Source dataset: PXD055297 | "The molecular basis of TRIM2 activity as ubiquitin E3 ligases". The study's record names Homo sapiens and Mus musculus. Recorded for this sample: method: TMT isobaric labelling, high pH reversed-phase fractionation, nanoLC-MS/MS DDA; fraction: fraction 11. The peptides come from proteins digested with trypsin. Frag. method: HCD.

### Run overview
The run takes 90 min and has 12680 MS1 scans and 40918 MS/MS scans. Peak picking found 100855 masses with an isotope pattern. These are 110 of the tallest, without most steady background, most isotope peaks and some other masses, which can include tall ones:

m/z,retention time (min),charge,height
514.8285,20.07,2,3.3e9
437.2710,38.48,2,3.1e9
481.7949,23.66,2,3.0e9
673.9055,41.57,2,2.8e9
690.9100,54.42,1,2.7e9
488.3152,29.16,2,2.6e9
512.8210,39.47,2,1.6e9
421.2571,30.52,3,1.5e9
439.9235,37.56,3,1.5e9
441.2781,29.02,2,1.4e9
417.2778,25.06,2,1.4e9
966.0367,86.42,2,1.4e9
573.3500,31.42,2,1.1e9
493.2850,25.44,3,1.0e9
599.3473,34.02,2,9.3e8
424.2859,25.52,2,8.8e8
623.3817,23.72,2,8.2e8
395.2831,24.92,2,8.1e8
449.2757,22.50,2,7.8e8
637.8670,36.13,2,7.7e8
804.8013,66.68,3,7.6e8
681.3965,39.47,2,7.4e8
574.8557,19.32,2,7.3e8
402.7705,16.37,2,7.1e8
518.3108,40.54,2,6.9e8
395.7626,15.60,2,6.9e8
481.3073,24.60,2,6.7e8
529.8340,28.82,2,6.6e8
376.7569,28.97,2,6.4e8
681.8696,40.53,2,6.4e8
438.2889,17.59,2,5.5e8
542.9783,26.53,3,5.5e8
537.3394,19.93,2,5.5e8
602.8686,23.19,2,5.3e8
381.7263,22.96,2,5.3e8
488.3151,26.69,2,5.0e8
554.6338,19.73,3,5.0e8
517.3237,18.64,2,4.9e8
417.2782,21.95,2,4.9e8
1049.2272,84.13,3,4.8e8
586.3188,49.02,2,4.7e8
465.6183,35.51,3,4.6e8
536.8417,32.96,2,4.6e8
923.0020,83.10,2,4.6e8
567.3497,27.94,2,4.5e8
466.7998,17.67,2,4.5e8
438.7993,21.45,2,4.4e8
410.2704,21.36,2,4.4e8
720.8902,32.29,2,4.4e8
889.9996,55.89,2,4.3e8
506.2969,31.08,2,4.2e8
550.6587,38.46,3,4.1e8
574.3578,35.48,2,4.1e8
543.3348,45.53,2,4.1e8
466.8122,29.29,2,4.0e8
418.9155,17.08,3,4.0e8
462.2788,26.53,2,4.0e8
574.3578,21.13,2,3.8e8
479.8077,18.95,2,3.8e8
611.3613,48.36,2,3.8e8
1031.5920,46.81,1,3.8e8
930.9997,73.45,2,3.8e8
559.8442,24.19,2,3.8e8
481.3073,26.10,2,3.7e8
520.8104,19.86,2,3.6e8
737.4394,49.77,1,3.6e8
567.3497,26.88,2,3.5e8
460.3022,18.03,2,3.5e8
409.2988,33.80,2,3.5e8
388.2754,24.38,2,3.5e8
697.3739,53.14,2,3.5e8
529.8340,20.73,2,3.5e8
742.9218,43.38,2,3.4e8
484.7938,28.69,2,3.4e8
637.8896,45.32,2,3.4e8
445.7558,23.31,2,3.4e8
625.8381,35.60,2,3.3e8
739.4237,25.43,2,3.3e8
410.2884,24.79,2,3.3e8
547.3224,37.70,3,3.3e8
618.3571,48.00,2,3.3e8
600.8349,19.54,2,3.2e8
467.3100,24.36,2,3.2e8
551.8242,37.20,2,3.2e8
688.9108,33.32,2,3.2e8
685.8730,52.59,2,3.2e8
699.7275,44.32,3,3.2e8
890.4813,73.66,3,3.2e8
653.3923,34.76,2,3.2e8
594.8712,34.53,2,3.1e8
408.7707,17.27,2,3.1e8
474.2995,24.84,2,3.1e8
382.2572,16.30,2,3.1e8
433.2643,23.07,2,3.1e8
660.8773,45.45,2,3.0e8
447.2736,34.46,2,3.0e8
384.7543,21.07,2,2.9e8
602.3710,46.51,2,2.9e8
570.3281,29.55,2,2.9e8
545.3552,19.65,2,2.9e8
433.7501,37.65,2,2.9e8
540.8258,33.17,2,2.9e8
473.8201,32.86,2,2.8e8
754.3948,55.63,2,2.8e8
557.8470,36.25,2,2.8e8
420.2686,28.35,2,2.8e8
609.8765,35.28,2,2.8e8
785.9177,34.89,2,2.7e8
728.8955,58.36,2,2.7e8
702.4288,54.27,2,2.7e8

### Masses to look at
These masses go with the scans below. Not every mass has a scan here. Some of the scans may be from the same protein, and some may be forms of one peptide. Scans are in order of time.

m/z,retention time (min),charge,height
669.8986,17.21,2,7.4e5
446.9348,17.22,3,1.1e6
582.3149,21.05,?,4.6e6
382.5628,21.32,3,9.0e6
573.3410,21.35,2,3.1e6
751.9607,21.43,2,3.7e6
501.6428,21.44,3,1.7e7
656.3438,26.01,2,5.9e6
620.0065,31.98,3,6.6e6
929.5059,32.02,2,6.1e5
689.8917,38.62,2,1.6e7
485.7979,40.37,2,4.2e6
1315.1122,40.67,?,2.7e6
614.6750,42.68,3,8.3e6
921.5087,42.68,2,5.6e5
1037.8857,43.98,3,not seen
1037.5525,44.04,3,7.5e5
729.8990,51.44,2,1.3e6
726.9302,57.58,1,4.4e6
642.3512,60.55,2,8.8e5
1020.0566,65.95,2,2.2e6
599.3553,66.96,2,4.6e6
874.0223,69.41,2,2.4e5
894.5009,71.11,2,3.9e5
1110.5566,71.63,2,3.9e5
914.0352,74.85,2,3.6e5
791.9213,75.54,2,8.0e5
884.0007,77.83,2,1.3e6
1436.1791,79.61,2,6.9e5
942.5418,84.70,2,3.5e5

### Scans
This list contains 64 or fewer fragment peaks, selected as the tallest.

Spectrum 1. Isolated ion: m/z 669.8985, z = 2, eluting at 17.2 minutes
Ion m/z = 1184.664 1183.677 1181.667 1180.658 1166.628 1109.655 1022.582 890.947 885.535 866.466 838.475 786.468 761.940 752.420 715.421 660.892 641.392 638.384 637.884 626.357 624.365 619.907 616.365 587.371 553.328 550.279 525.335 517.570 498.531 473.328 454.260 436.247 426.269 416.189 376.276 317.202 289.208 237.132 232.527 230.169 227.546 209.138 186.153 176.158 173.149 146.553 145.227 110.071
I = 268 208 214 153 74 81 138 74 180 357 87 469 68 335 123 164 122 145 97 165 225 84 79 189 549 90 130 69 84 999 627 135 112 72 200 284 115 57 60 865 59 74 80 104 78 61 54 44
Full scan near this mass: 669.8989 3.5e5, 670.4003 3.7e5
Candidates, best first:
#1 [+229.1629]-SHVAQNPK[+229.1629]	secure
Source protein: Adhesion G protein-coupled receptor A2 (Adgra2, Q91ZV8)
Peaks accounted for: imm(H) = 110.071; int. HV-CO = 209.138; cleaved tag = 230.169; int. HV = 237.132; a1 = 289.208; b1 = 317.202; y1 = 376.276; a2 = 426.269; b2-H2O = 436.247; b2 = 454.260; y2 = 473.328; a3 = 525.335; b3 = 553.328; y3 = 587.371; b4 = 624.365; precursor-H2O²⁺ = 660.892; b5 = 752.420; y5 = 786.468; a6 = 838.475; b6 = 866.466; y6 = 885.535

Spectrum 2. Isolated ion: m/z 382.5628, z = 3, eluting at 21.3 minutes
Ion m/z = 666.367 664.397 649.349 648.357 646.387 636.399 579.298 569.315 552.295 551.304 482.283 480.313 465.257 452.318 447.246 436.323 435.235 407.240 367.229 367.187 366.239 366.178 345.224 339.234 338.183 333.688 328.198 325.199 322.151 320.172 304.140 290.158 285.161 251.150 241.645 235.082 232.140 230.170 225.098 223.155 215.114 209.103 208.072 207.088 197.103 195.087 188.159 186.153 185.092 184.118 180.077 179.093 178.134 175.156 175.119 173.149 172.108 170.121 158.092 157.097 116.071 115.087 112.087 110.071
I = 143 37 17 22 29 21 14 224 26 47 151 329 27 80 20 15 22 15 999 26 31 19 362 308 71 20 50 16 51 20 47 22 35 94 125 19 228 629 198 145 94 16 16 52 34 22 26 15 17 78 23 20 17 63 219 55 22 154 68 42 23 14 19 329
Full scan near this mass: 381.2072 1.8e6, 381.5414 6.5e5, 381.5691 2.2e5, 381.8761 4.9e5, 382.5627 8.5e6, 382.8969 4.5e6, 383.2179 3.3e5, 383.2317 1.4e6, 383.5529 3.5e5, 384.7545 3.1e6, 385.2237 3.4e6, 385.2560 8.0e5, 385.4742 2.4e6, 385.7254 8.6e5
Candidates, best first:
#1 [+229.1629]-HLPSHIGR	secure
Source protein: Ribosomal L1 domain-containing protein 1 (Rsl1d1, Q8BVY0)
Peaks accounted for: imm(H) = 110.071; imm(R-NH3) = 112.087; int. PS-CO = 157.097; y1-NH3 = 158.092; y1 = 175.119; b1²⁺ = 184.118; int. PS = 185.092; int. SH-CO = 197.103; int. SH-H2O = 207.088; y2-NH3 = 215.114; int. HI-CO = 223.155; int. SH = 225.098; cleaved tag = 230.170; y2 = 232.140; y4²⁺ = 241.645; int. HI = 251.150; y5²⁺ = 285.161; int. PSH-H2O = 304.140; int. SHI-H2O = 320.172; int. PSH = 322.151; y3-NH3 = 328.198; y6²⁺ = 333.688; int. SHI = 338.183; a1 = 339.234; y3 = 345.224; b1 = 367.229; int. LPSH = 435.235; a2 = 452.318; y4-NH3 = 465.257; b2 = 480.313; y4 = 482.283; y5-H2O = 551.304; y5 = 569.315; a4 = 636.399; b4-H2O = 646.387; y6-H2O = 648.357; b4 = 664.397; y6 = 666.367

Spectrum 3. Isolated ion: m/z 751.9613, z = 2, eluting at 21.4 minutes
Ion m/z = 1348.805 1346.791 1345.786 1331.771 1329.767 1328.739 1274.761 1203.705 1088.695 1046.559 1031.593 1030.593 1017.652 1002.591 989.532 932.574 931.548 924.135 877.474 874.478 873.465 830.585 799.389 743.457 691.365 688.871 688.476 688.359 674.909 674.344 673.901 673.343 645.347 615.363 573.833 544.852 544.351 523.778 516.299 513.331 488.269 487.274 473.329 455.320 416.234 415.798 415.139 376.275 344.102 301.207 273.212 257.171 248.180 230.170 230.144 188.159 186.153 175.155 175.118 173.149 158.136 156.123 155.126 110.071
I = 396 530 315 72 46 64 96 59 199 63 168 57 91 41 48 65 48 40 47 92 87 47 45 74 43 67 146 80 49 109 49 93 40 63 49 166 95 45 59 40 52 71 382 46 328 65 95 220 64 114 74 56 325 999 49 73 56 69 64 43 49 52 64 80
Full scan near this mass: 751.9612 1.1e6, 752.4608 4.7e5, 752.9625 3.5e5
Candidates, best first:
#1 [+229.1629]-ADAGEK[+229.1629]PK[+229.1629]	secure
Source protein: Glutamine--tRNA ligase (Qars1, Q8BML9)
Peaks accounted for: cleaved tag = 230.170; a1 = 273.212; b1 = 301.207; y1 = 376.275; b2 = 416.234; y2-H2O = 455.320; y2 = 473.329; b3 = 487.274; y6²⁺ = 544.351; int. AGEK[+229.1629] = 615.363; y3 = 830.585; a6 = 1002.591; b6 = 1030.593

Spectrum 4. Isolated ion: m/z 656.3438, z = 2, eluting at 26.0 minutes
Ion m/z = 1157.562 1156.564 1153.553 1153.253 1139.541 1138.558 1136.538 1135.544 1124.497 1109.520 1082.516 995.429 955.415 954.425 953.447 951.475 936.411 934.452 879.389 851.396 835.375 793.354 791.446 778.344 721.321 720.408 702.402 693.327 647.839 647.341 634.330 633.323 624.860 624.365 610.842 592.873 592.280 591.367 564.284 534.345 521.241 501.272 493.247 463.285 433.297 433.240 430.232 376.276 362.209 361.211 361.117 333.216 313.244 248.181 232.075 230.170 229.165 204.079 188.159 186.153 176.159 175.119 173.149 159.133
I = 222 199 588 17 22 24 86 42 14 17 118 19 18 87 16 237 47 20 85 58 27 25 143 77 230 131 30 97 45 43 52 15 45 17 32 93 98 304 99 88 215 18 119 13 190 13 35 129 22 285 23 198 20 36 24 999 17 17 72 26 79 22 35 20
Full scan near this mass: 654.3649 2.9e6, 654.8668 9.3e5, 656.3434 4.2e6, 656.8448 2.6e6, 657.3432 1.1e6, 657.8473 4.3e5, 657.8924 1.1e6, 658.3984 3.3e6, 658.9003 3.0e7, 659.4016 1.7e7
Candidates, best first:
#1 [+229.1629]-MC[+57.0215]AEGTGK[+229.1629]	secure
Source protein: Dihydropyrimidinase-related protein 5 (Dpysl5, Q9EQF6)
Peaks accounted for: int. C[+57.0215]A-CO = 204.079; cleaved tag = 230.170; int. C[+57.0215]A = 232.075; a1 = 333.216; int. C[+57.0215]AE = 361.117; b1 = 361.211; y1 = 376.276; y2 = 433.297; a2 = 493.247; b2 = 521.241; y3 = 534.345; a3 = 564.284; y4 = 591.367; b3 = 592.280; precursor-H2O²⁺ = 647.341; precursor-H2O²⁺ M+1 = 647.839; a4 = 693.327; y5-H2O = 702.402; y5 = 720.408; b4 = 721.321; b5 = 778.344; y6 = 791.446; a6 = 851.396; b6 = 879.389; y7-NH3 = 934.452; b7 = 936.411; y7 = 951.475

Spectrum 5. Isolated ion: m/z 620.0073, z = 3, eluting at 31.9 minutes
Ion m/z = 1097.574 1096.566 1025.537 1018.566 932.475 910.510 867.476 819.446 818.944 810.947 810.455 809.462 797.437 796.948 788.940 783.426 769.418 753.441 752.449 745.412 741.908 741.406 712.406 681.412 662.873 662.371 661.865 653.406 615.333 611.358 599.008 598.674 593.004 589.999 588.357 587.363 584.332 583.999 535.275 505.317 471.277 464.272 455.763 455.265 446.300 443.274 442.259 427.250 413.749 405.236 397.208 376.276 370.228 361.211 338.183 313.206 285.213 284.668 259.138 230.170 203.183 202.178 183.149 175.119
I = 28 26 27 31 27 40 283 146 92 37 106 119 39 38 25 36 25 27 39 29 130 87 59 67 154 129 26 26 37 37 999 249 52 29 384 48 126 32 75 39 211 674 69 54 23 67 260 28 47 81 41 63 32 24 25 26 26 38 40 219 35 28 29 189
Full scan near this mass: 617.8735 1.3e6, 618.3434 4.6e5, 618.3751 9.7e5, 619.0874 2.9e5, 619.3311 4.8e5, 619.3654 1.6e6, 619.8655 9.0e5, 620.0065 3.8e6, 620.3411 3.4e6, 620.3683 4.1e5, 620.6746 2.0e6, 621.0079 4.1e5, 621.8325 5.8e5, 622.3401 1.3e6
Candidates, best first:
#1 [+229.1629]-M[+15.9949]GTPLADTPTRPVTR	probable
Source protein: Dihydropyrimidinase-related protein 5 (Dpysl5, Q9EQF6)
Peaks accounted for: y1 = 175.119; cleaved tag = 230.170; y2-NH3 = 259.138; b2-CH4SO = 370.228; int. PLAD = 397.208; y7-NH3²⁺ = 405.236; y7²⁺ = 413.749; y4-NH3 = 455.265; y8-NH3²⁺ = 455.763; y8²⁺ = 464.272; b3-CH4SO = 471.277; b3 = 535.275; precursor-CH4SO³⁺ = 598.674; y5-NH3 = 611.358; y12²⁺ = 662.371; y12²⁺ M+1 = 662.873; b5-CH4SO = 681.412; y6-NH3 = 712.406; y14²⁺ = 741.406; y14²⁺ M+1 = 741.908; b5 = 745.412; b6-CH4SO = 752.449; y7-NH3 = 809.462; b7-CH4SO = 867.476; y8-NH3 = 910.510; y9-NH3 = 1025.537; y10-NH3 = 1096.566; y10-NH3 M+1 = 1097.574

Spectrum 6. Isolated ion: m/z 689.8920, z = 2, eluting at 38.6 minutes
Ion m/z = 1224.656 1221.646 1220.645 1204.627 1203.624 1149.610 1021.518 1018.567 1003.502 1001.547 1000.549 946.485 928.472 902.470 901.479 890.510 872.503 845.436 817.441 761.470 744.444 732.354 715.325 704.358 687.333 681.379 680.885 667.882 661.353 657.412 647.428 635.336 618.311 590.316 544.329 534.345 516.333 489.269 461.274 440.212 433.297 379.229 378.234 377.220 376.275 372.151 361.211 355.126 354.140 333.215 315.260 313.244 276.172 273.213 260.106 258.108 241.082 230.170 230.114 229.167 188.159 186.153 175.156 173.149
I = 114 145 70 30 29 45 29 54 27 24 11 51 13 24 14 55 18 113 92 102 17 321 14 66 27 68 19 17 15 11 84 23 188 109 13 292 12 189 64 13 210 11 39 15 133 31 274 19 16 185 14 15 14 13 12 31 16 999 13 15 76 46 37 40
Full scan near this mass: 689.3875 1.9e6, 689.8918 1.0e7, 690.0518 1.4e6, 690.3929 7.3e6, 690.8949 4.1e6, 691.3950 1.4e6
Candidates, best first:
#1 [+229.1629]-MQENITGK[+229.1629]	secure
Source protein: Ribosomal L1 domain-containing protein 1 (Rsl1d1, Q8BVY0)
Peaks accounted for: int. QE-CO = 230.114; cleaved tag = 230.170; int. QE = 258.108; a1 = 333.215; int. QEN-H2O = 354.140; b1 = 361.211; int. QEN = 372.151; y1 = 376.275; y2 = 433.297; a2 = 461.274; b2 = 489.269; y3-H2O = 516.333; y3 = 534.345; a3 = 590.316; b3 = 618.311; y4 = 647.428; precursor-H2O²⁺ = 680.885; precursor-NH3²⁺ = 681.379; a4 = 704.358; b4-NH3 = 715.325; b4 = 732.354; y5-NH3 = 744.444; y5 = 761.470; a5 = 817.441; b5 = 845.436; y6-H2O = 872.503; y6 = 890.510; b6-H2O = 928.472; b6 = 946.485; y7-NH3 = 1001.547; b7 = 1003.502; y7 = 1018.567

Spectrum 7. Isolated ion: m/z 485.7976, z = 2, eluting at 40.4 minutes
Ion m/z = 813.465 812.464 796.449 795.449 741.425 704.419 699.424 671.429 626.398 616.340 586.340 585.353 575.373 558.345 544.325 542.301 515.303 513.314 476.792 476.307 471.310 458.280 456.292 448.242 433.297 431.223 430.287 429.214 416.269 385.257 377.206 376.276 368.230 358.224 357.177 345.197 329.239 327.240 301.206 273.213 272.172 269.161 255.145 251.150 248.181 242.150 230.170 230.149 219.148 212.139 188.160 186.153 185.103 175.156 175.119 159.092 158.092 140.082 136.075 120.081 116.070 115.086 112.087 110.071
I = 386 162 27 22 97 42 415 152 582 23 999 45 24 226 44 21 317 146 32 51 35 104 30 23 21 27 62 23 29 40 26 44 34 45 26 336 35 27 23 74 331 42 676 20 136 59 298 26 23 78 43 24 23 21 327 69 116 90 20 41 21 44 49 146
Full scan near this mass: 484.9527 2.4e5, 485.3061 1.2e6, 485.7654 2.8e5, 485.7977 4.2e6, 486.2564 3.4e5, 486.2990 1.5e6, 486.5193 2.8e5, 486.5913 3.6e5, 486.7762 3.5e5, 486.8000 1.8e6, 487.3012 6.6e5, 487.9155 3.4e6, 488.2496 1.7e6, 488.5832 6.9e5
Candidates, best first:
#1 [+229.1629]-DIGAIPR	secure
Source protein: Dihydropyrimidinase-related protein 5 (Dpysl5, Q9EQF6)
Peaks accounted for: imm(R-NH3) = 112.087; y1-NH3 = 158.092; y1 = 175.119; cleaved tag = 230.170; int. IGA = 242.150; y2-NH3 = 255.145; y2 = 272.172; b1 = 345.197; y3-NH3 = 368.230; y3 = 385.257; a2 = 430.287; y4 = 456.292; b2 = 458.280; precursor-H2O²⁺ = 476.792; y5 = 513.314; b3 = 515.303; a4 = 558.345; b4 = 586.340; y6 = 626.398; a5 = 671.429; b5 = 699.424

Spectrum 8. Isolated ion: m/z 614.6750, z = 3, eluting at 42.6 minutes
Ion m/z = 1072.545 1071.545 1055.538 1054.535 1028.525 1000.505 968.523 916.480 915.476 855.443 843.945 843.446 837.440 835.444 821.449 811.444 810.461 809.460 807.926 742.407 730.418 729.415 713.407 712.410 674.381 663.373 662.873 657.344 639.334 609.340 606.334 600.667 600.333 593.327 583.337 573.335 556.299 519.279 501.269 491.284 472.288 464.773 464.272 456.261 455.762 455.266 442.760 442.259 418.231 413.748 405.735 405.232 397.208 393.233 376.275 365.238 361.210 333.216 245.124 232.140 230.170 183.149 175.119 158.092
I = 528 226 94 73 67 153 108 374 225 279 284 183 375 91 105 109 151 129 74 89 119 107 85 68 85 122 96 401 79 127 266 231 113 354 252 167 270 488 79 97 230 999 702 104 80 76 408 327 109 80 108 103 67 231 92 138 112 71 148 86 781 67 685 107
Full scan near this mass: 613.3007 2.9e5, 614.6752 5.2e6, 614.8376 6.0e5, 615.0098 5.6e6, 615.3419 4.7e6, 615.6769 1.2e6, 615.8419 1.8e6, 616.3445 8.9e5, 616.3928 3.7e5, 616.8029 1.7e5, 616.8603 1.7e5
Relative to scan 5, the neutral mass is about 16.00 Da lighter. Recurring here: that scan's y1, y7²⁺ and y8²⁺. Shifted by that mass: scan 5's b3 to 519.279, b5 to 729.415.
Candidates, best first:
#1 [+229.1629]-MGTPLADTPTRPVTR	secure
Source protein: Dihydropyrimidinase-related protein 5 (Dpysl5, Q9EQF6)
Peaks accounted for: y1-NH3 = 158.092; y1 = 175.119; cleaved tag = 230.170; a1 = 333.216; b1 = 361.210; int. PLAD = 397.208; y7-NH3²⁺ = 405.232; y7-NH3²⁺ M+1 = 405.735; y7²⁺ = 413.748; b2 = 418.231; y8-NH3²⁺ = 455.762; y8²⁺ = 464.272; y4 = 472.288; a3 = 491.284; b3-H2O = 501.269; b3 = 519.279; y6-NH3 = 712.410; b5 = 729.415; y7-NH3 = 809.460; b7 = 915.476

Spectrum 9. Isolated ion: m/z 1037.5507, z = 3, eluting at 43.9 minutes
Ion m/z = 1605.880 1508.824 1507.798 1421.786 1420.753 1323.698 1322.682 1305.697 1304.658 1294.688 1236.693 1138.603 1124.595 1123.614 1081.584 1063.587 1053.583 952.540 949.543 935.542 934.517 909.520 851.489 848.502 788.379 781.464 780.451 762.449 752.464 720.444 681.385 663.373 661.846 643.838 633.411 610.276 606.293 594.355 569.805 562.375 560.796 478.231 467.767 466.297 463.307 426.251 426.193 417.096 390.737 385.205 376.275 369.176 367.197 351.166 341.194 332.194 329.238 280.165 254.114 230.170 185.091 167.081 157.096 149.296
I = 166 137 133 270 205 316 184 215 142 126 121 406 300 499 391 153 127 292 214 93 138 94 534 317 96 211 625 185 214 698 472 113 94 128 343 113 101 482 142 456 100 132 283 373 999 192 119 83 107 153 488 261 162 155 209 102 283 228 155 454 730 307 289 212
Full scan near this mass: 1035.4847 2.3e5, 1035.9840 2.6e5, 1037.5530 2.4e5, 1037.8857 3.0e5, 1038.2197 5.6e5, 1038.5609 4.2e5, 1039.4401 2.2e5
Candidates, best first:
#1 [+229.1629]-VHQSVATEGPSPSPSPSLSSTQSAVSK[+229.1629]	secure
Source protein: NADH dehydrogenase [ubiquinone] iron-sulfur protein 7, mitochondrial (Ndufs7, Q9DC70)
Peaks accounted for: int. PS-CO = 157.096; int. PS-H2O = 167.081; int. PS = 185.091; cleaved tag = 230.170; b1 = 329.238; b4-H2O²⁺ = 332.194; b4²⁺ = 341.194; int. PSPS = 369.176; y1 = 376.275; int. SPSL = 385.205; b5²⁺ = 390.737; b6²⁺ = 426.251; y2 = 463.307; b2 = 466.297; b7-H2O²⁺ = 467.767; b9-H2O²⁺ = 560.796; y3 = 562.375; b9²⁺ = 569.805; b3 = 594.355; y4 = 633.411; b11²⁺ = 661.846; b4-H2O = 663.373; b4 = 681.385; y5 = 720.444; a5 = 752.464; b5-H2O = 762.449; b5 = 780.451; y6 = 848.502; b6 = 851.489; b7-H2O = 934.517; y7 = 949.543; b7 = 952.540; a8 = 1053.583; b8 = 1081.584; y9 = 1123.614; b9 = 1138.603; y10 = 1236.693; a11 = 1294.688; b11 = 1322.682; y13 = 1507.798

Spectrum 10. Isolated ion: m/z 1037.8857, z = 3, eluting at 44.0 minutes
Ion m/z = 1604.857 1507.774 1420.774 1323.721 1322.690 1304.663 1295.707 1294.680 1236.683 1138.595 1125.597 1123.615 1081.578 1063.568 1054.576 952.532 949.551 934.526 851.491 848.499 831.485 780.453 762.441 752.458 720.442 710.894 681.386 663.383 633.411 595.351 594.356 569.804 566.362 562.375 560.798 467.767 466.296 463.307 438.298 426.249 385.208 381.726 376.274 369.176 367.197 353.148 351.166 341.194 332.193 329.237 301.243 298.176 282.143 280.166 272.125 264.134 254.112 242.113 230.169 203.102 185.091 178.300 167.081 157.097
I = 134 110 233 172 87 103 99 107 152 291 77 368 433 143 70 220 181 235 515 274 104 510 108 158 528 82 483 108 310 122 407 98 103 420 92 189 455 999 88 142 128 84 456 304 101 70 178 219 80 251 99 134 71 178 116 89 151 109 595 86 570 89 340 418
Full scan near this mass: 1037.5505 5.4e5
Candidates, best first:
#1 [+229.1629]-VHQSVATEGPSPSPSPSLSSTQSAVSK[+229.1629] at M+1	secure
Source protein: NADH dehydrogenase [ubiquinone] iron-sulfur protein 7, mitochondrial (Ndufs7, Q9DC70)
Peaks accounted for: int. PS-CO = 157.097; int. PS-H2O = 167.081; int. PS = 185.091; cleaved tag = 230.169; int. GPS = 242.113; int. SPS-H2O = 254.112; int. PSP-H2O = 264.134; int. SPS = 272.125; int. PSL-H2O = 280.166; int. PSP = 282.143; int. PSL = 298.176; a1 = 301.243; b1 = 329.237; b4-H2O²⁺ = 332.193; b4²⁺ = 341.194; int. PSPS = 369.176; y1 = 376.274; b5-H2O²⁺ = 381.726; int. SPSL = 385.208; b6²⁺ = 426.249; a2 = 438.298; y2 = 463.307; b2 = 466.296; b7-H2O²⁺ = 467.767; b9-H2O²⁺ = 560.798; y3 = 562.375; a3 = 566.362; b9²⁺ = 569.804; b3 = 594.356; y4 = 633.411; b4-H2O = 663.383; b4 = 681.386; y12²⁺ = 710.894; y5 = 720.442; a5 = 752.458; b5-H2O = 762.441; b5 = 780.453; y6 = 848.499; b6 = 851.491; b7-H2O = 934.526; y7 = 949.551; b7 = 952.532; b8-H2O = 1063.568; b8 = 1081.578; y9 = 1123.615; b9 = 1138.595; y10 = 1236.683; b11-H2O = 1304.663; b11 = 1322.690; y11 = 1323.721; y12 = 1420.774; y14 = 1604.857

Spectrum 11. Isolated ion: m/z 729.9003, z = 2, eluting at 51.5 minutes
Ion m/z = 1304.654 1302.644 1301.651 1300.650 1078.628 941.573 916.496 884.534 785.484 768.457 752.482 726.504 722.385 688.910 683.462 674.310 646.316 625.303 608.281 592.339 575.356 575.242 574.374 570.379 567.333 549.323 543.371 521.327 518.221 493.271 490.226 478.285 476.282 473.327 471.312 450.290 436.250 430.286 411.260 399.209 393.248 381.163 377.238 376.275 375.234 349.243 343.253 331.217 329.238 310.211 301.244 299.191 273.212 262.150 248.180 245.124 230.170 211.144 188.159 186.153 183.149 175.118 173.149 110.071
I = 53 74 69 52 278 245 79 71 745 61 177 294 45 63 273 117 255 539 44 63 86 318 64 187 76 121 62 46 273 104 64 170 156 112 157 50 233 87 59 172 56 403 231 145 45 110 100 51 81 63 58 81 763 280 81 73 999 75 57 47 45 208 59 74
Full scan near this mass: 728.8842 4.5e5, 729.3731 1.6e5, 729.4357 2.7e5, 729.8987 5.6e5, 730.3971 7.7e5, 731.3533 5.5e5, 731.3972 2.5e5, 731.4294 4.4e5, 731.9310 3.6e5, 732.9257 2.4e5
Candidates, best first:
#1 [+229.1629]-C[+47.9847]HGVPLVTISR	probable
Source protein: Dihydropyrimidinase-related protein 5 (Dpysl5, Q9EQF6) (or a close relative)
Peaks accounted for: imm(H) = 110.071; y1 = 175.118; cleaved tag = 230.170; y2-NH3 = 245.124; y2 = 262.150; int. VPL = 310.211; y3 = 375.234; b1 = 381.163; y7²⁺ = 393.248; int. PLVT = 411.260; y4 = 476.282; a2 = 490.226; b2 = 518.221; b3 = 575.242; a4 = 646.316; b4 = 674.310; y7-NH3 = 768.457; y7 = 785.484; y9 = 941.573; y10 = 1078.628

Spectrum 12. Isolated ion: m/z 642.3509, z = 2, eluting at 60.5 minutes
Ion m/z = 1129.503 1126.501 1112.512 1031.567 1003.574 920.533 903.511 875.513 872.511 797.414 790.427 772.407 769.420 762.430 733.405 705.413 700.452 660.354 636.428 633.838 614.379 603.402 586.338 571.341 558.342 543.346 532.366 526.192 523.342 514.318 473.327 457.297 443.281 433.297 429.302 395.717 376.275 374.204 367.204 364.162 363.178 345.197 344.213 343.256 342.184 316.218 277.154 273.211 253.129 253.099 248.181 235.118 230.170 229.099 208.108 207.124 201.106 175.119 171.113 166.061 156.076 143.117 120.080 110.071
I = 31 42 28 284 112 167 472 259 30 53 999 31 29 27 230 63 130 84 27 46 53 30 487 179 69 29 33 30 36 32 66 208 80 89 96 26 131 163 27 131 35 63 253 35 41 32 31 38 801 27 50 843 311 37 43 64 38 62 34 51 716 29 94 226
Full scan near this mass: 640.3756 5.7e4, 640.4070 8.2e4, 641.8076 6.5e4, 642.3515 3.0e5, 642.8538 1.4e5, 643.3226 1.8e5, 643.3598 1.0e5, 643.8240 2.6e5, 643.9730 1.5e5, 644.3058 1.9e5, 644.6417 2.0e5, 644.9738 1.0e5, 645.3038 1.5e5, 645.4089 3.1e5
Candidates, best first:
#1 [+229.1629]-NLEFGLQPH	secure
Source protein: G/T mismatch-specific thymine DNA glycosylase (Tdg, P56581)
Peaks accounted for: imm(H) = 110.071; imm(F) = 120.080; int. GL-CO = 143.117; y1 = 156.076; int. GL = 171.113; cleaved tag = 230.170; y2-H2O = 235.118; y2 = 253.129; a1 = 316.218; b1 = 344.213; y3-H2O = 363.178; y3-NH3 = 364.162; a2 = 429.302; b2 = 457.297; a3 = 558.342; b3 = 586.338; precursor-NH3²⁺ = 633.838; a4 = 705.413; b4 = 733.405; a5 = 762.430; b5 = 790.427; a6 = 875.513; b6 = 903.511; a7 = 1003.574; b7 = 1031.567

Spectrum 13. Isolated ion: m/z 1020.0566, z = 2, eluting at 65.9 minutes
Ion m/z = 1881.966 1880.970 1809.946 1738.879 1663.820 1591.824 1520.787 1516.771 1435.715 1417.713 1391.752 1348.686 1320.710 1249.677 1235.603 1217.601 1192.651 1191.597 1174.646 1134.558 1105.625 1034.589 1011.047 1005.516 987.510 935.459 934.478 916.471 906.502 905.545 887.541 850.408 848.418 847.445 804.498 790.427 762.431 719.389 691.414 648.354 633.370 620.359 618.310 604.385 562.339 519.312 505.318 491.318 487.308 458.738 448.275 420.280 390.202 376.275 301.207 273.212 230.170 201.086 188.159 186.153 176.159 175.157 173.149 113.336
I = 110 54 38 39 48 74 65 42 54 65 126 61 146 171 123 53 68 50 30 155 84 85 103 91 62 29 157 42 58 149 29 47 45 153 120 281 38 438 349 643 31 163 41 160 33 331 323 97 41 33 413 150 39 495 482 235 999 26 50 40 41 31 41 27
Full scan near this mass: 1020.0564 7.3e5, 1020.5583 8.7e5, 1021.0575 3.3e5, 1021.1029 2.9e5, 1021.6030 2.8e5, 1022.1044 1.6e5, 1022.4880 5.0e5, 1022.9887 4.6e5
Candidates, best first:
#1 [+229.1629]-AFAEAAGSAETLSVEK[+229.1629]	secure
Source protein: 1-phosphatidylinositol 4,5-bisphosphate phosphodiesterase delta-1 (Plcd1, Q8R3B1)
Peaks accounted for: int. AE = 201.086; cleaved tag = 230.170; a1 = 273.212; b1 = 301.207; y1 = 376.275; a2 = 420.280; b2 = 448.275; y2-H2O = 487.308; a3 = 491.318; y2 = 505.318; b3 = 519.312; y3 = 604.385; a4 = 620.359; b4 = 648.354; y4 = 691.414; b5 = 719.389; a6 = 762.431; b6 = 790.427; y5 = 804.498; b7 = 847.445; y6-H2O = 887.541; y6 = 905.545; b8-H2O = 916.471; b8 = 934.478; b9-H2O = 987.510; b9 = 1005.516; precursor-H2O²⁺ = 1011.047; y7 = 1034.589; y8 = 1105.625; b10 = 1134.558; y9-H2O = 1174.646; y9 = 1192.651; b11-H2O = 1217.601; b11 = 1235.603; y10 = 1249.677; y11 = 1320.710; b12 = 1348.686; y12 = 1391.752; b13-H2O = 1417.713; b13 = 1435.715; b14-H2O = 1516.771; y13 = 1520.787; y14 = 1591.824; b15 = 1663.820; y15 = 1738.879

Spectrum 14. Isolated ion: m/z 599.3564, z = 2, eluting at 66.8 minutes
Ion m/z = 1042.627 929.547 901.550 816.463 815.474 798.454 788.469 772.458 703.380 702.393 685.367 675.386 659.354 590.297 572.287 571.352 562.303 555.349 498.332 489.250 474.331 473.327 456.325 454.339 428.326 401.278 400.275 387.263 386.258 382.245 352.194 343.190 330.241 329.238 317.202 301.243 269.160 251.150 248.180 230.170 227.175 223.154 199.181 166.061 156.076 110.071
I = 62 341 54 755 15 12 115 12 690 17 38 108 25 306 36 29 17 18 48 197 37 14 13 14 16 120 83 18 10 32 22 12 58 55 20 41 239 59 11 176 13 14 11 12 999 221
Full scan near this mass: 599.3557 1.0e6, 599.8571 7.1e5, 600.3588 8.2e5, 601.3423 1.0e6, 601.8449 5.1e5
Candidates, best first:
#1 [+229.1629]-SGDTLLLLH	secure
Source protein: Transmembrane protein 43 (Tmem43, Q9DBS1)
Peaks accounted for: imm(H) = 110.071; y1 = 156.076; int. LL-CO = 199.181; int. LL = 227.175; cleaved tag = 230.170; y2-H2O = 251.150; y2 = 269.160; b1 = 317.202; y3 = 382.245; b3 = 489.250; a4 = 562.303; b4-H2O = 572.287; b4 = 590.297; a5 = 675.386; b5-H2O = 685.367; b5 = 703.380; a6 = 788.469; b6-H2O = 798.454; b6 = 816.463; a7 = 901.550; b7 = 929.547; b8 = 1042.627

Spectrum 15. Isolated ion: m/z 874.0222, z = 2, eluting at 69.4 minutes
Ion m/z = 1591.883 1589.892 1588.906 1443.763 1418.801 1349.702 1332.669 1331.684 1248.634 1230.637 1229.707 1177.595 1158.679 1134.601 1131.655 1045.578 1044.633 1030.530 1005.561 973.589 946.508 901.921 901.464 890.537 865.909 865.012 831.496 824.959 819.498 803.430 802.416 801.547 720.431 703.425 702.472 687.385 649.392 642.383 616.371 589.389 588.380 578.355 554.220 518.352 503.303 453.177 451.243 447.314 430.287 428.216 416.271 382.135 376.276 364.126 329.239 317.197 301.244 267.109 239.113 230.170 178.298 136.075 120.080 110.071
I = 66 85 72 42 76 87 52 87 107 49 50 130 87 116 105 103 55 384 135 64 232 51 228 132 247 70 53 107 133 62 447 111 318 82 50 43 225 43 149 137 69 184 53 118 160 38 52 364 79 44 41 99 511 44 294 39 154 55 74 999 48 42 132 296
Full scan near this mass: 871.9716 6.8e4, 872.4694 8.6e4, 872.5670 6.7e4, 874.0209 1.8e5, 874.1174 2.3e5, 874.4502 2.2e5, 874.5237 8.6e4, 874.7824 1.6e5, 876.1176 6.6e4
Candidates, best first:
#1 [+229.1629]-VSSISAGDVIAAAK[+229.1629]	secure
Source protein: Dihydropyrimidinase-related protein 5 (Dpysl5, Q9EQF6)
Peaks accounted for: cleaved tag = 230.170; a1 = 301.244; b1 = 329.239; y1 = 376.276; b2 = 416.271; y2-NH3 = 430.287; y2 = 447.314; b3 = 503.303; y3 = 518.352; y4 = 589.389; y5 = 702.472; b5 = 703.425; y6 = 801.547; precursor-H2O²⁺ = 865.012; b8 = 946.508; y8 = 973.589; y9 = 1044.633; b9 = 1045.578; y10 = 1131.655; b11 = 1229.707; y13 = 1418.801

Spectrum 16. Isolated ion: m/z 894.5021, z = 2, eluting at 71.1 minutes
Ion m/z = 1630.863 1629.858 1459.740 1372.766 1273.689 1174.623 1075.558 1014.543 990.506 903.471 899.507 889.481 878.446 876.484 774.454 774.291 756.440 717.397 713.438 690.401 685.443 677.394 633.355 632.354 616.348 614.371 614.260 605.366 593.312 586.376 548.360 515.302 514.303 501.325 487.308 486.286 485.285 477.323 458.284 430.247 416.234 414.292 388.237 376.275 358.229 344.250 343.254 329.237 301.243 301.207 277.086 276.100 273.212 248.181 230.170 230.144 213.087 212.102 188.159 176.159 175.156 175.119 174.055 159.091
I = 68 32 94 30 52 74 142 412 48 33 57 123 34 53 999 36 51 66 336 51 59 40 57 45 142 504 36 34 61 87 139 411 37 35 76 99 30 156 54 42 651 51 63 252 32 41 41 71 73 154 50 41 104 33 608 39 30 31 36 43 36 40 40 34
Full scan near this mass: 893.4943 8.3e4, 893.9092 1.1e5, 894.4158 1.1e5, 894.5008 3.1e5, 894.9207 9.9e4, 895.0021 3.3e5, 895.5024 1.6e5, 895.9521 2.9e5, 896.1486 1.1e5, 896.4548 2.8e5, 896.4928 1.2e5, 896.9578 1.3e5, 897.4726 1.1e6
Candidates, best first:
#1 [+229.1629]-ADVVVWDPEATK[+229.1629]	secure
Source protein: Dihydropyrimidinase-related protein 5 (Dpysl5, Q9EQF6)
Peaks accounted for: imm(W) = 159.091; int. DP = 213.087; cleaved tag = 230.170; a1 = 273.212; b1 = 301.207; y1 = 376.275; a2 = 388.237; b2 = 416.234; y2 = 477.323; a3 = 487.308; b3 = 515.302; y3 = 548.360; a4 = 586.376; b4 = 614.371; a5 = 685.443; b5 = 713.438; y5-H2O = 756.440; y5 = 774.454; y6 = 889.481; b7 = 1014.543; y7 = 1075.558; y8 = 1174.623; y9 = 1273.689; y10 = 1372.766

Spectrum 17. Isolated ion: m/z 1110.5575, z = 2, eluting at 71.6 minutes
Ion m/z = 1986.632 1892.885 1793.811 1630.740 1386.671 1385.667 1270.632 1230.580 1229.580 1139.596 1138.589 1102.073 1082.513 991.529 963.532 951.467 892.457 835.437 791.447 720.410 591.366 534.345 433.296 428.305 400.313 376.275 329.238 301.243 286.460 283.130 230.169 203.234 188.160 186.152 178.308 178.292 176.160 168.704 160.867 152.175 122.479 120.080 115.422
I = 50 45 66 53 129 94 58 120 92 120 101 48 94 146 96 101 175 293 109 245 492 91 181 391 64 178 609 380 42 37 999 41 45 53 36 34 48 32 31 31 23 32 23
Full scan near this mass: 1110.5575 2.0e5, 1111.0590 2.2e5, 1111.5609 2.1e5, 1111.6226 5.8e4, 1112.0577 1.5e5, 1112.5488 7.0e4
Compared with scan 4, this peptide measures about 908.43 Da heavier. The peaks in common include scan 4's y1, y2, y3, y6 and y7.
Candidates, best first:
#1 [+229.1629]-VVYEN[+0.9840]GVFMC[+57.0215]AEGTGK[+229.1629]	secure
Source protein: Dihydropyrimidinase-related protein 5 (Dpysl5, Q9EQF6)
Peaks accounted for: imm(F) = 120.080; cleaved tag = 230.169; a1 = 301.243; b1 = 329.238; y1 = 376.275; a2 = 400.313; b2 = 428.305; y2 = 433.296; y3 = 534.345; b3 = 591.366; b4 = 720.410; y6 = 791.447; b5 = 835.437; b6 = 892.457; y7 = 951.467; a7 = 963.532; b7 = 991.529; y8 = 1082.513; b8 = 1138.589; b8 M+1 = 1139.596; y9 = 1229.580; y9 M+1 = 1230.580; y11 = 1385.667; y11 M+1 = 1386.671

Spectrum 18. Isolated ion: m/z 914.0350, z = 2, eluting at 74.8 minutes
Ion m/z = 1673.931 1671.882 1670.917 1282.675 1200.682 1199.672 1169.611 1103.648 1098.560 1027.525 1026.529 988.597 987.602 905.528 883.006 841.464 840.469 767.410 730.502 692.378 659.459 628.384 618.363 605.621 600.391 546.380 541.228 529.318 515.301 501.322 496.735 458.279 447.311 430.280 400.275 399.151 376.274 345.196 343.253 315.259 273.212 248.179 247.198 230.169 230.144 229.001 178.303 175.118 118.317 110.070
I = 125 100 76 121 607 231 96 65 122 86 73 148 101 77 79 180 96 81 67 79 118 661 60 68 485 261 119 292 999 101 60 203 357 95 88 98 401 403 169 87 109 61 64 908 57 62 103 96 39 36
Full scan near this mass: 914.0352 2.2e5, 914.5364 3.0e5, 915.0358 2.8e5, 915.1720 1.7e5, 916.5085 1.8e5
Candidates, best first:
#1 [+229.1629]-DLGIPDGEAALVAK[+229.1629]	secure
Source protein: KN motif and ankyrin repeat domain-containing protein 2 (Kank2, Q8BX02)
Peaks accounted for: cleaved tag = 230.169; b1 = 345.196; y1 = 376.274; int. PDGE = 399.151; a2 = 430.280; y2 = 447.311; b2 = 458.279; b3 = 515.301; int. PDGEAA = 541.228; y3 = 546.380; a4 = 600.391; b4 = 628.384; y4 = 659.459; y5 = 730.502; b6 = 840.469; precursor-NH3²⁺ = 905.528; y8 = 987.602; b8 = 1026.529; b8 M+1 = 1027.525; y10 = 1199.672

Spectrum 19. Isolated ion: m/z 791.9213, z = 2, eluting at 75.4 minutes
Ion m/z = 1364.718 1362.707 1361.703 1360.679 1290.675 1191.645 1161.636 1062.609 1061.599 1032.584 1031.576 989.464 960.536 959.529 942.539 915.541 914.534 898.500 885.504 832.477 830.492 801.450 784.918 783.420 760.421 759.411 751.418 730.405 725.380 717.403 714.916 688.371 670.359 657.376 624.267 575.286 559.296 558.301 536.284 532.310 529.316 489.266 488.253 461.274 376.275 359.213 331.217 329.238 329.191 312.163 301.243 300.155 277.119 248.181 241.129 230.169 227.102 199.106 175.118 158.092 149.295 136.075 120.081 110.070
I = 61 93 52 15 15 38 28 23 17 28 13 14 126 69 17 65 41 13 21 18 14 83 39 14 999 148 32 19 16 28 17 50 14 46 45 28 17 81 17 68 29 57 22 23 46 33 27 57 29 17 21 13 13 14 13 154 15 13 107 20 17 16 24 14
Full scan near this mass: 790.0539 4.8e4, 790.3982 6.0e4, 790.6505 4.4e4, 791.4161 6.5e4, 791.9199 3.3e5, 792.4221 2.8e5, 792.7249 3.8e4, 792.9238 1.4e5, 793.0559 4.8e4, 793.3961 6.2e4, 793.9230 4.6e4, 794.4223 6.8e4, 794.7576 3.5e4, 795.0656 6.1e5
Candidates, best first:
#1 [+229.1629]-EESLLLFEAM[+15.9949]R	probable
Source protein: Glutamine--tRNA ligase (Qars1, Q8BML9)
Peaks accounted for: imm(F) = 120.081; y1-NH3 = 158.092; y1 = 175.118; cleaved tag = 230.169; y3-CH4SO = 329.191; a1 = 331.217; b1 = 359.213; b2 = 488.253; b3 = 575.286; b4-H2O = 670.359; b4 = 688.371; b5 = 801.450; b6 = 914.534; y9-CH4SO = 1031.576; b7 = 1061.599

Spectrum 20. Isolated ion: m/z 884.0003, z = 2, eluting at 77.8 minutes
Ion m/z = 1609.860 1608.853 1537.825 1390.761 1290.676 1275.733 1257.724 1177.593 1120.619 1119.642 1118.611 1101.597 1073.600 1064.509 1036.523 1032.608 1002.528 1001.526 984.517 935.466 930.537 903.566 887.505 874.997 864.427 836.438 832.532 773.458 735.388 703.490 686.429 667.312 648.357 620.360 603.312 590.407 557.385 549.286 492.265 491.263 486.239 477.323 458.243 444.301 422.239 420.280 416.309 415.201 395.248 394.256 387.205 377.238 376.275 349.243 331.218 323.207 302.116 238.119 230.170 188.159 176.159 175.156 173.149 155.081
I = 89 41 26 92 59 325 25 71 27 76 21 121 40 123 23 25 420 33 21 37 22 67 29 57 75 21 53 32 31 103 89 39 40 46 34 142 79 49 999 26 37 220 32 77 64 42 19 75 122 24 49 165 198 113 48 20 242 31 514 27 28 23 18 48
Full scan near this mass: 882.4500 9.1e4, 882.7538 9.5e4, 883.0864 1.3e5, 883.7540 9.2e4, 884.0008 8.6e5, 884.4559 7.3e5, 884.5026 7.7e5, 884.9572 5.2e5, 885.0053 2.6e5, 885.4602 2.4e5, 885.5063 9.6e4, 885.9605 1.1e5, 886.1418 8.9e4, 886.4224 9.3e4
Candidates, best first:
#1 [+229.1629]-FN[+0.9840]GVSEAELLTK[+229.1629]	secure
Source protein: G/T mismatch-specific thymine DNA glycosylase (Tdg, P56581)
Peaks accounted for: cleaved tag = 230.170; a1 = 349.243; y1 = 376.275; b1 = 377.238; y2 = 477.323; b2 = 492.265; b3 = 549.286; y3 = 590.407; a4 = 620.360; b4 = 648.357; y4 = 703.490; b5 = 735.388; y5 = 832.532; a6 = 836.438; b6 = 864.427; precursor-H2O²⁺ = 874.997; y6 = 903.566; b7 = 935.466; y7 = 1032.608; b8 = 1064.509; y8 = 1119.642; b9 = 1177.593; y10-H2O = 1257.724; y10 = 1275.733; b10 = 1290.676; y11 = 1390.761

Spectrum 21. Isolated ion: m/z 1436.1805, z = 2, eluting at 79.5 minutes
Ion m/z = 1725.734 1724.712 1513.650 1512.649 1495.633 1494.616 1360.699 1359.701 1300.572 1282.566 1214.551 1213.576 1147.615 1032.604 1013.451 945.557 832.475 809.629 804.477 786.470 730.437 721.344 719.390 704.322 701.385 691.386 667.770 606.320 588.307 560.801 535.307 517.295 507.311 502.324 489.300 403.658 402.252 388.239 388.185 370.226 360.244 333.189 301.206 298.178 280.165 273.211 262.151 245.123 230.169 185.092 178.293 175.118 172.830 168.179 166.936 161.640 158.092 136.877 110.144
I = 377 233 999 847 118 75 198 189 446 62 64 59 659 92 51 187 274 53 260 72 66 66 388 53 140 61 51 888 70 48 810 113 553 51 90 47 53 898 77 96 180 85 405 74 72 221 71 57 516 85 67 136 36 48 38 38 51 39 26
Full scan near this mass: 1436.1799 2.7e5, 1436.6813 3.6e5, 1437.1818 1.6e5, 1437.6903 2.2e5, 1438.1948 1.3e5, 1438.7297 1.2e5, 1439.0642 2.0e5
Candidates, best first:
#1 [+229.1629]-ASFPSILSDPDPDSSNSGFDSSVASR	secure
Source protein: CCR4-NOT transcription complex subunit 11 (Cnot11, Q9CWN7)
Peaks accounted for: y1-NH3 = 158.092; y1 = 175.118; int. PS = 185.092; cleaved tag = 230.169; y2-NH3 = 245.123; y2 = 262.151; a1 = 273.211; int. PSI-H2O = 280.165; int. PSI = 298.178; b1 = 301.206; y3 = 333.189; a2 = 360.244; b2-H2O = 370.226; b2 = 388.239; a3 = 507.311; b3-H2O = 517.295; b3 = 535.307; y6-H2O = 588.307; y6 = 606.320; b5-H2O = 701.385; y7-NH3 = 704.322; b5 = 719.390; y7 = 721.344; a6 = 804.477; b6 = 832.475; b7 = 945.557; b9 = 1147.615; y13-H2O = 1282.566; y13 = 1300.572; b11 = 1359.701; b11 M+1 = 1360.699; y15-NH3 = 1495.633; y15 = 1512.649; y15 M+1 = 1513.650

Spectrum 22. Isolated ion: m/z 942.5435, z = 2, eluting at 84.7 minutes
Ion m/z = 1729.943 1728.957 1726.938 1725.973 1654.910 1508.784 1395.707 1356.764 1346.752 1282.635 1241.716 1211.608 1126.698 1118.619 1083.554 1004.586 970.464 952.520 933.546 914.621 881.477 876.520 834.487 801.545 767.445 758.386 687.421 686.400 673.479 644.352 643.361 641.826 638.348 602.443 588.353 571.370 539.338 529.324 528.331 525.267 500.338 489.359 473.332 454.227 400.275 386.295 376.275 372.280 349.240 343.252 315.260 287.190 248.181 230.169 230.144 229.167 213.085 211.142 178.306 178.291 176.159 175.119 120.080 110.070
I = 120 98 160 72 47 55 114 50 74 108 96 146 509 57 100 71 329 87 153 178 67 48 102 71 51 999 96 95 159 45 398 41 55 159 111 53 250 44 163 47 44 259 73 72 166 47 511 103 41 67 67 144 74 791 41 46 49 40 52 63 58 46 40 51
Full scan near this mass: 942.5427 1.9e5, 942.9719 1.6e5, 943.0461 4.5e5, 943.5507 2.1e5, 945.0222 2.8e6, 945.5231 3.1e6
Candidates, best first:
#1 [+229.1629]-GLQDDPDLQALLK[+229.1629]	secure
Source protein: 1-phosphatidylinositol 4,5-bisphosphate phosphodiesterase delta-1 (Plcd1, Q8R3B1)
Peaks accounted for: int. DP = 213.085; cleaved tag = 230.169; b1 = 287.190; a2 = 372.280; y1 = 376.275; b2 = 400.275; int. PDLQ = 454.227; y2 = 489.359; a3 = 500.338; int. PDLQA = 525.267; b3 = 528.331; y3 = 602.443; int. PDLQAL = 638.348; b4 = 643.361; y4 = 673.479; b5 = 758.386; y5 = 801.545; y6 = 914.621; precursor-H2O²⁺ = 933.546; b7 = 970.464; b8 = 1083.554; y8 = 1126.698; b9 = 1211.608; y9 = 1241.716; b10 = 1282.635; y10 = 1356.764

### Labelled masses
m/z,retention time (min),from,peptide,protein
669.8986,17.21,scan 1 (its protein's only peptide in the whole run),[+229.1629]-SHVAQNPK[+229.1629],Adgra2 (rests on one peptide)
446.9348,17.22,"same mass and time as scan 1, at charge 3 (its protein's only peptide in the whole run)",[+229.1629]-SHVAQNPK[+229.1629],Adgra2 (rests on one peptide)
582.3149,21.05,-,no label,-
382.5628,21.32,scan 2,[+229.1629]-HLPSHIGR,Rsl1d1
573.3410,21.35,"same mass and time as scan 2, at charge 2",[+229.1629]-HLPSHIGR,Rsl1d1
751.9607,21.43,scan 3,[+229.1629]-ADAGEK[+229.1629]PK[+229.1629],Qars1
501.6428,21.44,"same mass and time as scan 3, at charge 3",[+229.1629]-ADAGEK[+229.1629]PK[+229.1629],Qars1
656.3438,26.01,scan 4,[+229.1629]-MC[+57.0215]AEGTGK[+229.1629],Dpysl5
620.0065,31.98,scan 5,[+229.1629]-M[+15.9949]GTPLADTPTRPVTR,Dpysl5
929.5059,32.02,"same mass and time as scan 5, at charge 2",[+229.1629]-M[+15.9949]GTPLADTPTRPVTR,Dpysl5
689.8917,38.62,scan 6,[+229.1629]-MQENITGK[+229.1629],Rsl1d1
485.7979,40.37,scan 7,[+229.1629]-DIGAIPR,Dpysl5
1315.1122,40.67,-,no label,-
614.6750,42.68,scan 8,[+229.1629]-MGTPLADTPTRPVTR,Dpysl5
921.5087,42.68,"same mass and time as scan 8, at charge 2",[+229.1629]-MGTPLADTPTRPVTR,Dpysl5
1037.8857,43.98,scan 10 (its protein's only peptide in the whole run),[+229.1629]-VHQSVATEGPSPSPSPSLSSTQSAVSK[+229.1629] at M+1,Ndufs7 (rests on one peptide)
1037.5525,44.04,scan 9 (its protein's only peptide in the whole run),[+229.1629]-VHQSVATEGPSPSPSPSLSSTQSAVSK[+229.1629],Ndufs7 (rests on one peptide)
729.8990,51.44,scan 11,[+229.1629]-C[+47.9847]HGVPLVTISR,Dpysl5 (or a close relative)
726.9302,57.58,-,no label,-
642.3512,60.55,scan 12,[+229.1629]-NLEFGLQPH,Tdg
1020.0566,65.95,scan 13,[+229.1629]-AFAEAAGSAETLSVEK[+229.1629],Plcd1
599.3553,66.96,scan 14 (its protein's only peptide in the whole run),[+229.1629]-SGDTLLLLH,Tmem43 (rests on one peptide)
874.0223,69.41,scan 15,[+229.1629]-VSSISAGDVIAAAK[+229.1629],Dpysl5
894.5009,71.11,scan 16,[+229.1629]-ADVVVWDPEATK[+229.1629],Dpysl5
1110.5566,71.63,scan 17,[+229.1629]-VVYEN[+0.9840]GVFMC[+57.0215]AEGTGK[+229.1629],Dpysl5
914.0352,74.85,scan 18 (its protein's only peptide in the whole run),[+229.1629]-DLGIPDGEAALVAK[+229.1629],Kank2 (rests on one peptide)
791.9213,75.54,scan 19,[+229.1629]-EESLLLFEAM[+15.9949]R,Qars1
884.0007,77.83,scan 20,[+229.1629]-FN[+0.9840]GVSEAELLTK[+229.1629],Tdg
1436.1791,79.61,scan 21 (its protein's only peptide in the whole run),[+229.1629]-ASFPSILSDPDPDSSNSGFDSSVASR,Cnot11 (rests on one peptide)
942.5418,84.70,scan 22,[+229.1629]-GLQDDPDLQALLK[+229.1629],Plcd1

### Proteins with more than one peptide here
- Scans 2 and 6: 2 peptides of Ribosomal L1 domain-containing protein 1 (Rsl1d1, Q8BVY0). These scans cover residues 163-170 and 368-375 of its 452 residues.
- Scans 3 and 19: 2 peptides of Glutamine--tRNA ligase (Qars1, Q8BML9). These scans cover residues 381-391 and 668-675 of its 775 residues.
- Scans 4, 5, 7, 8, 11, 15, 16 and 17: 7 peptides of Dihydropyrimidinase-related protein 5 (Dpysl5, Q9EQF6). These scans cover residues 183-189, 248-261, 400-411, 432-442, 445-460 and 507-521 of its 564 residues. 1 of the peptides could also come from a close relative.
- Scans 12 and 20: 2 peptides of G/T mismatch-specific thymine DNA glycosylase (Tdg, P56581). These scans cover residues 122-133 and 260-268 of its 421 residues.
- Scans 13 and 22: 2 peptides of 1-phosphatidylinositol 4,5-bisphosphate phosphodiesterase delta-1 (Plcd1, Q8R3B1). These scans cover residues 12-24 and 217-232 of its 756 residues.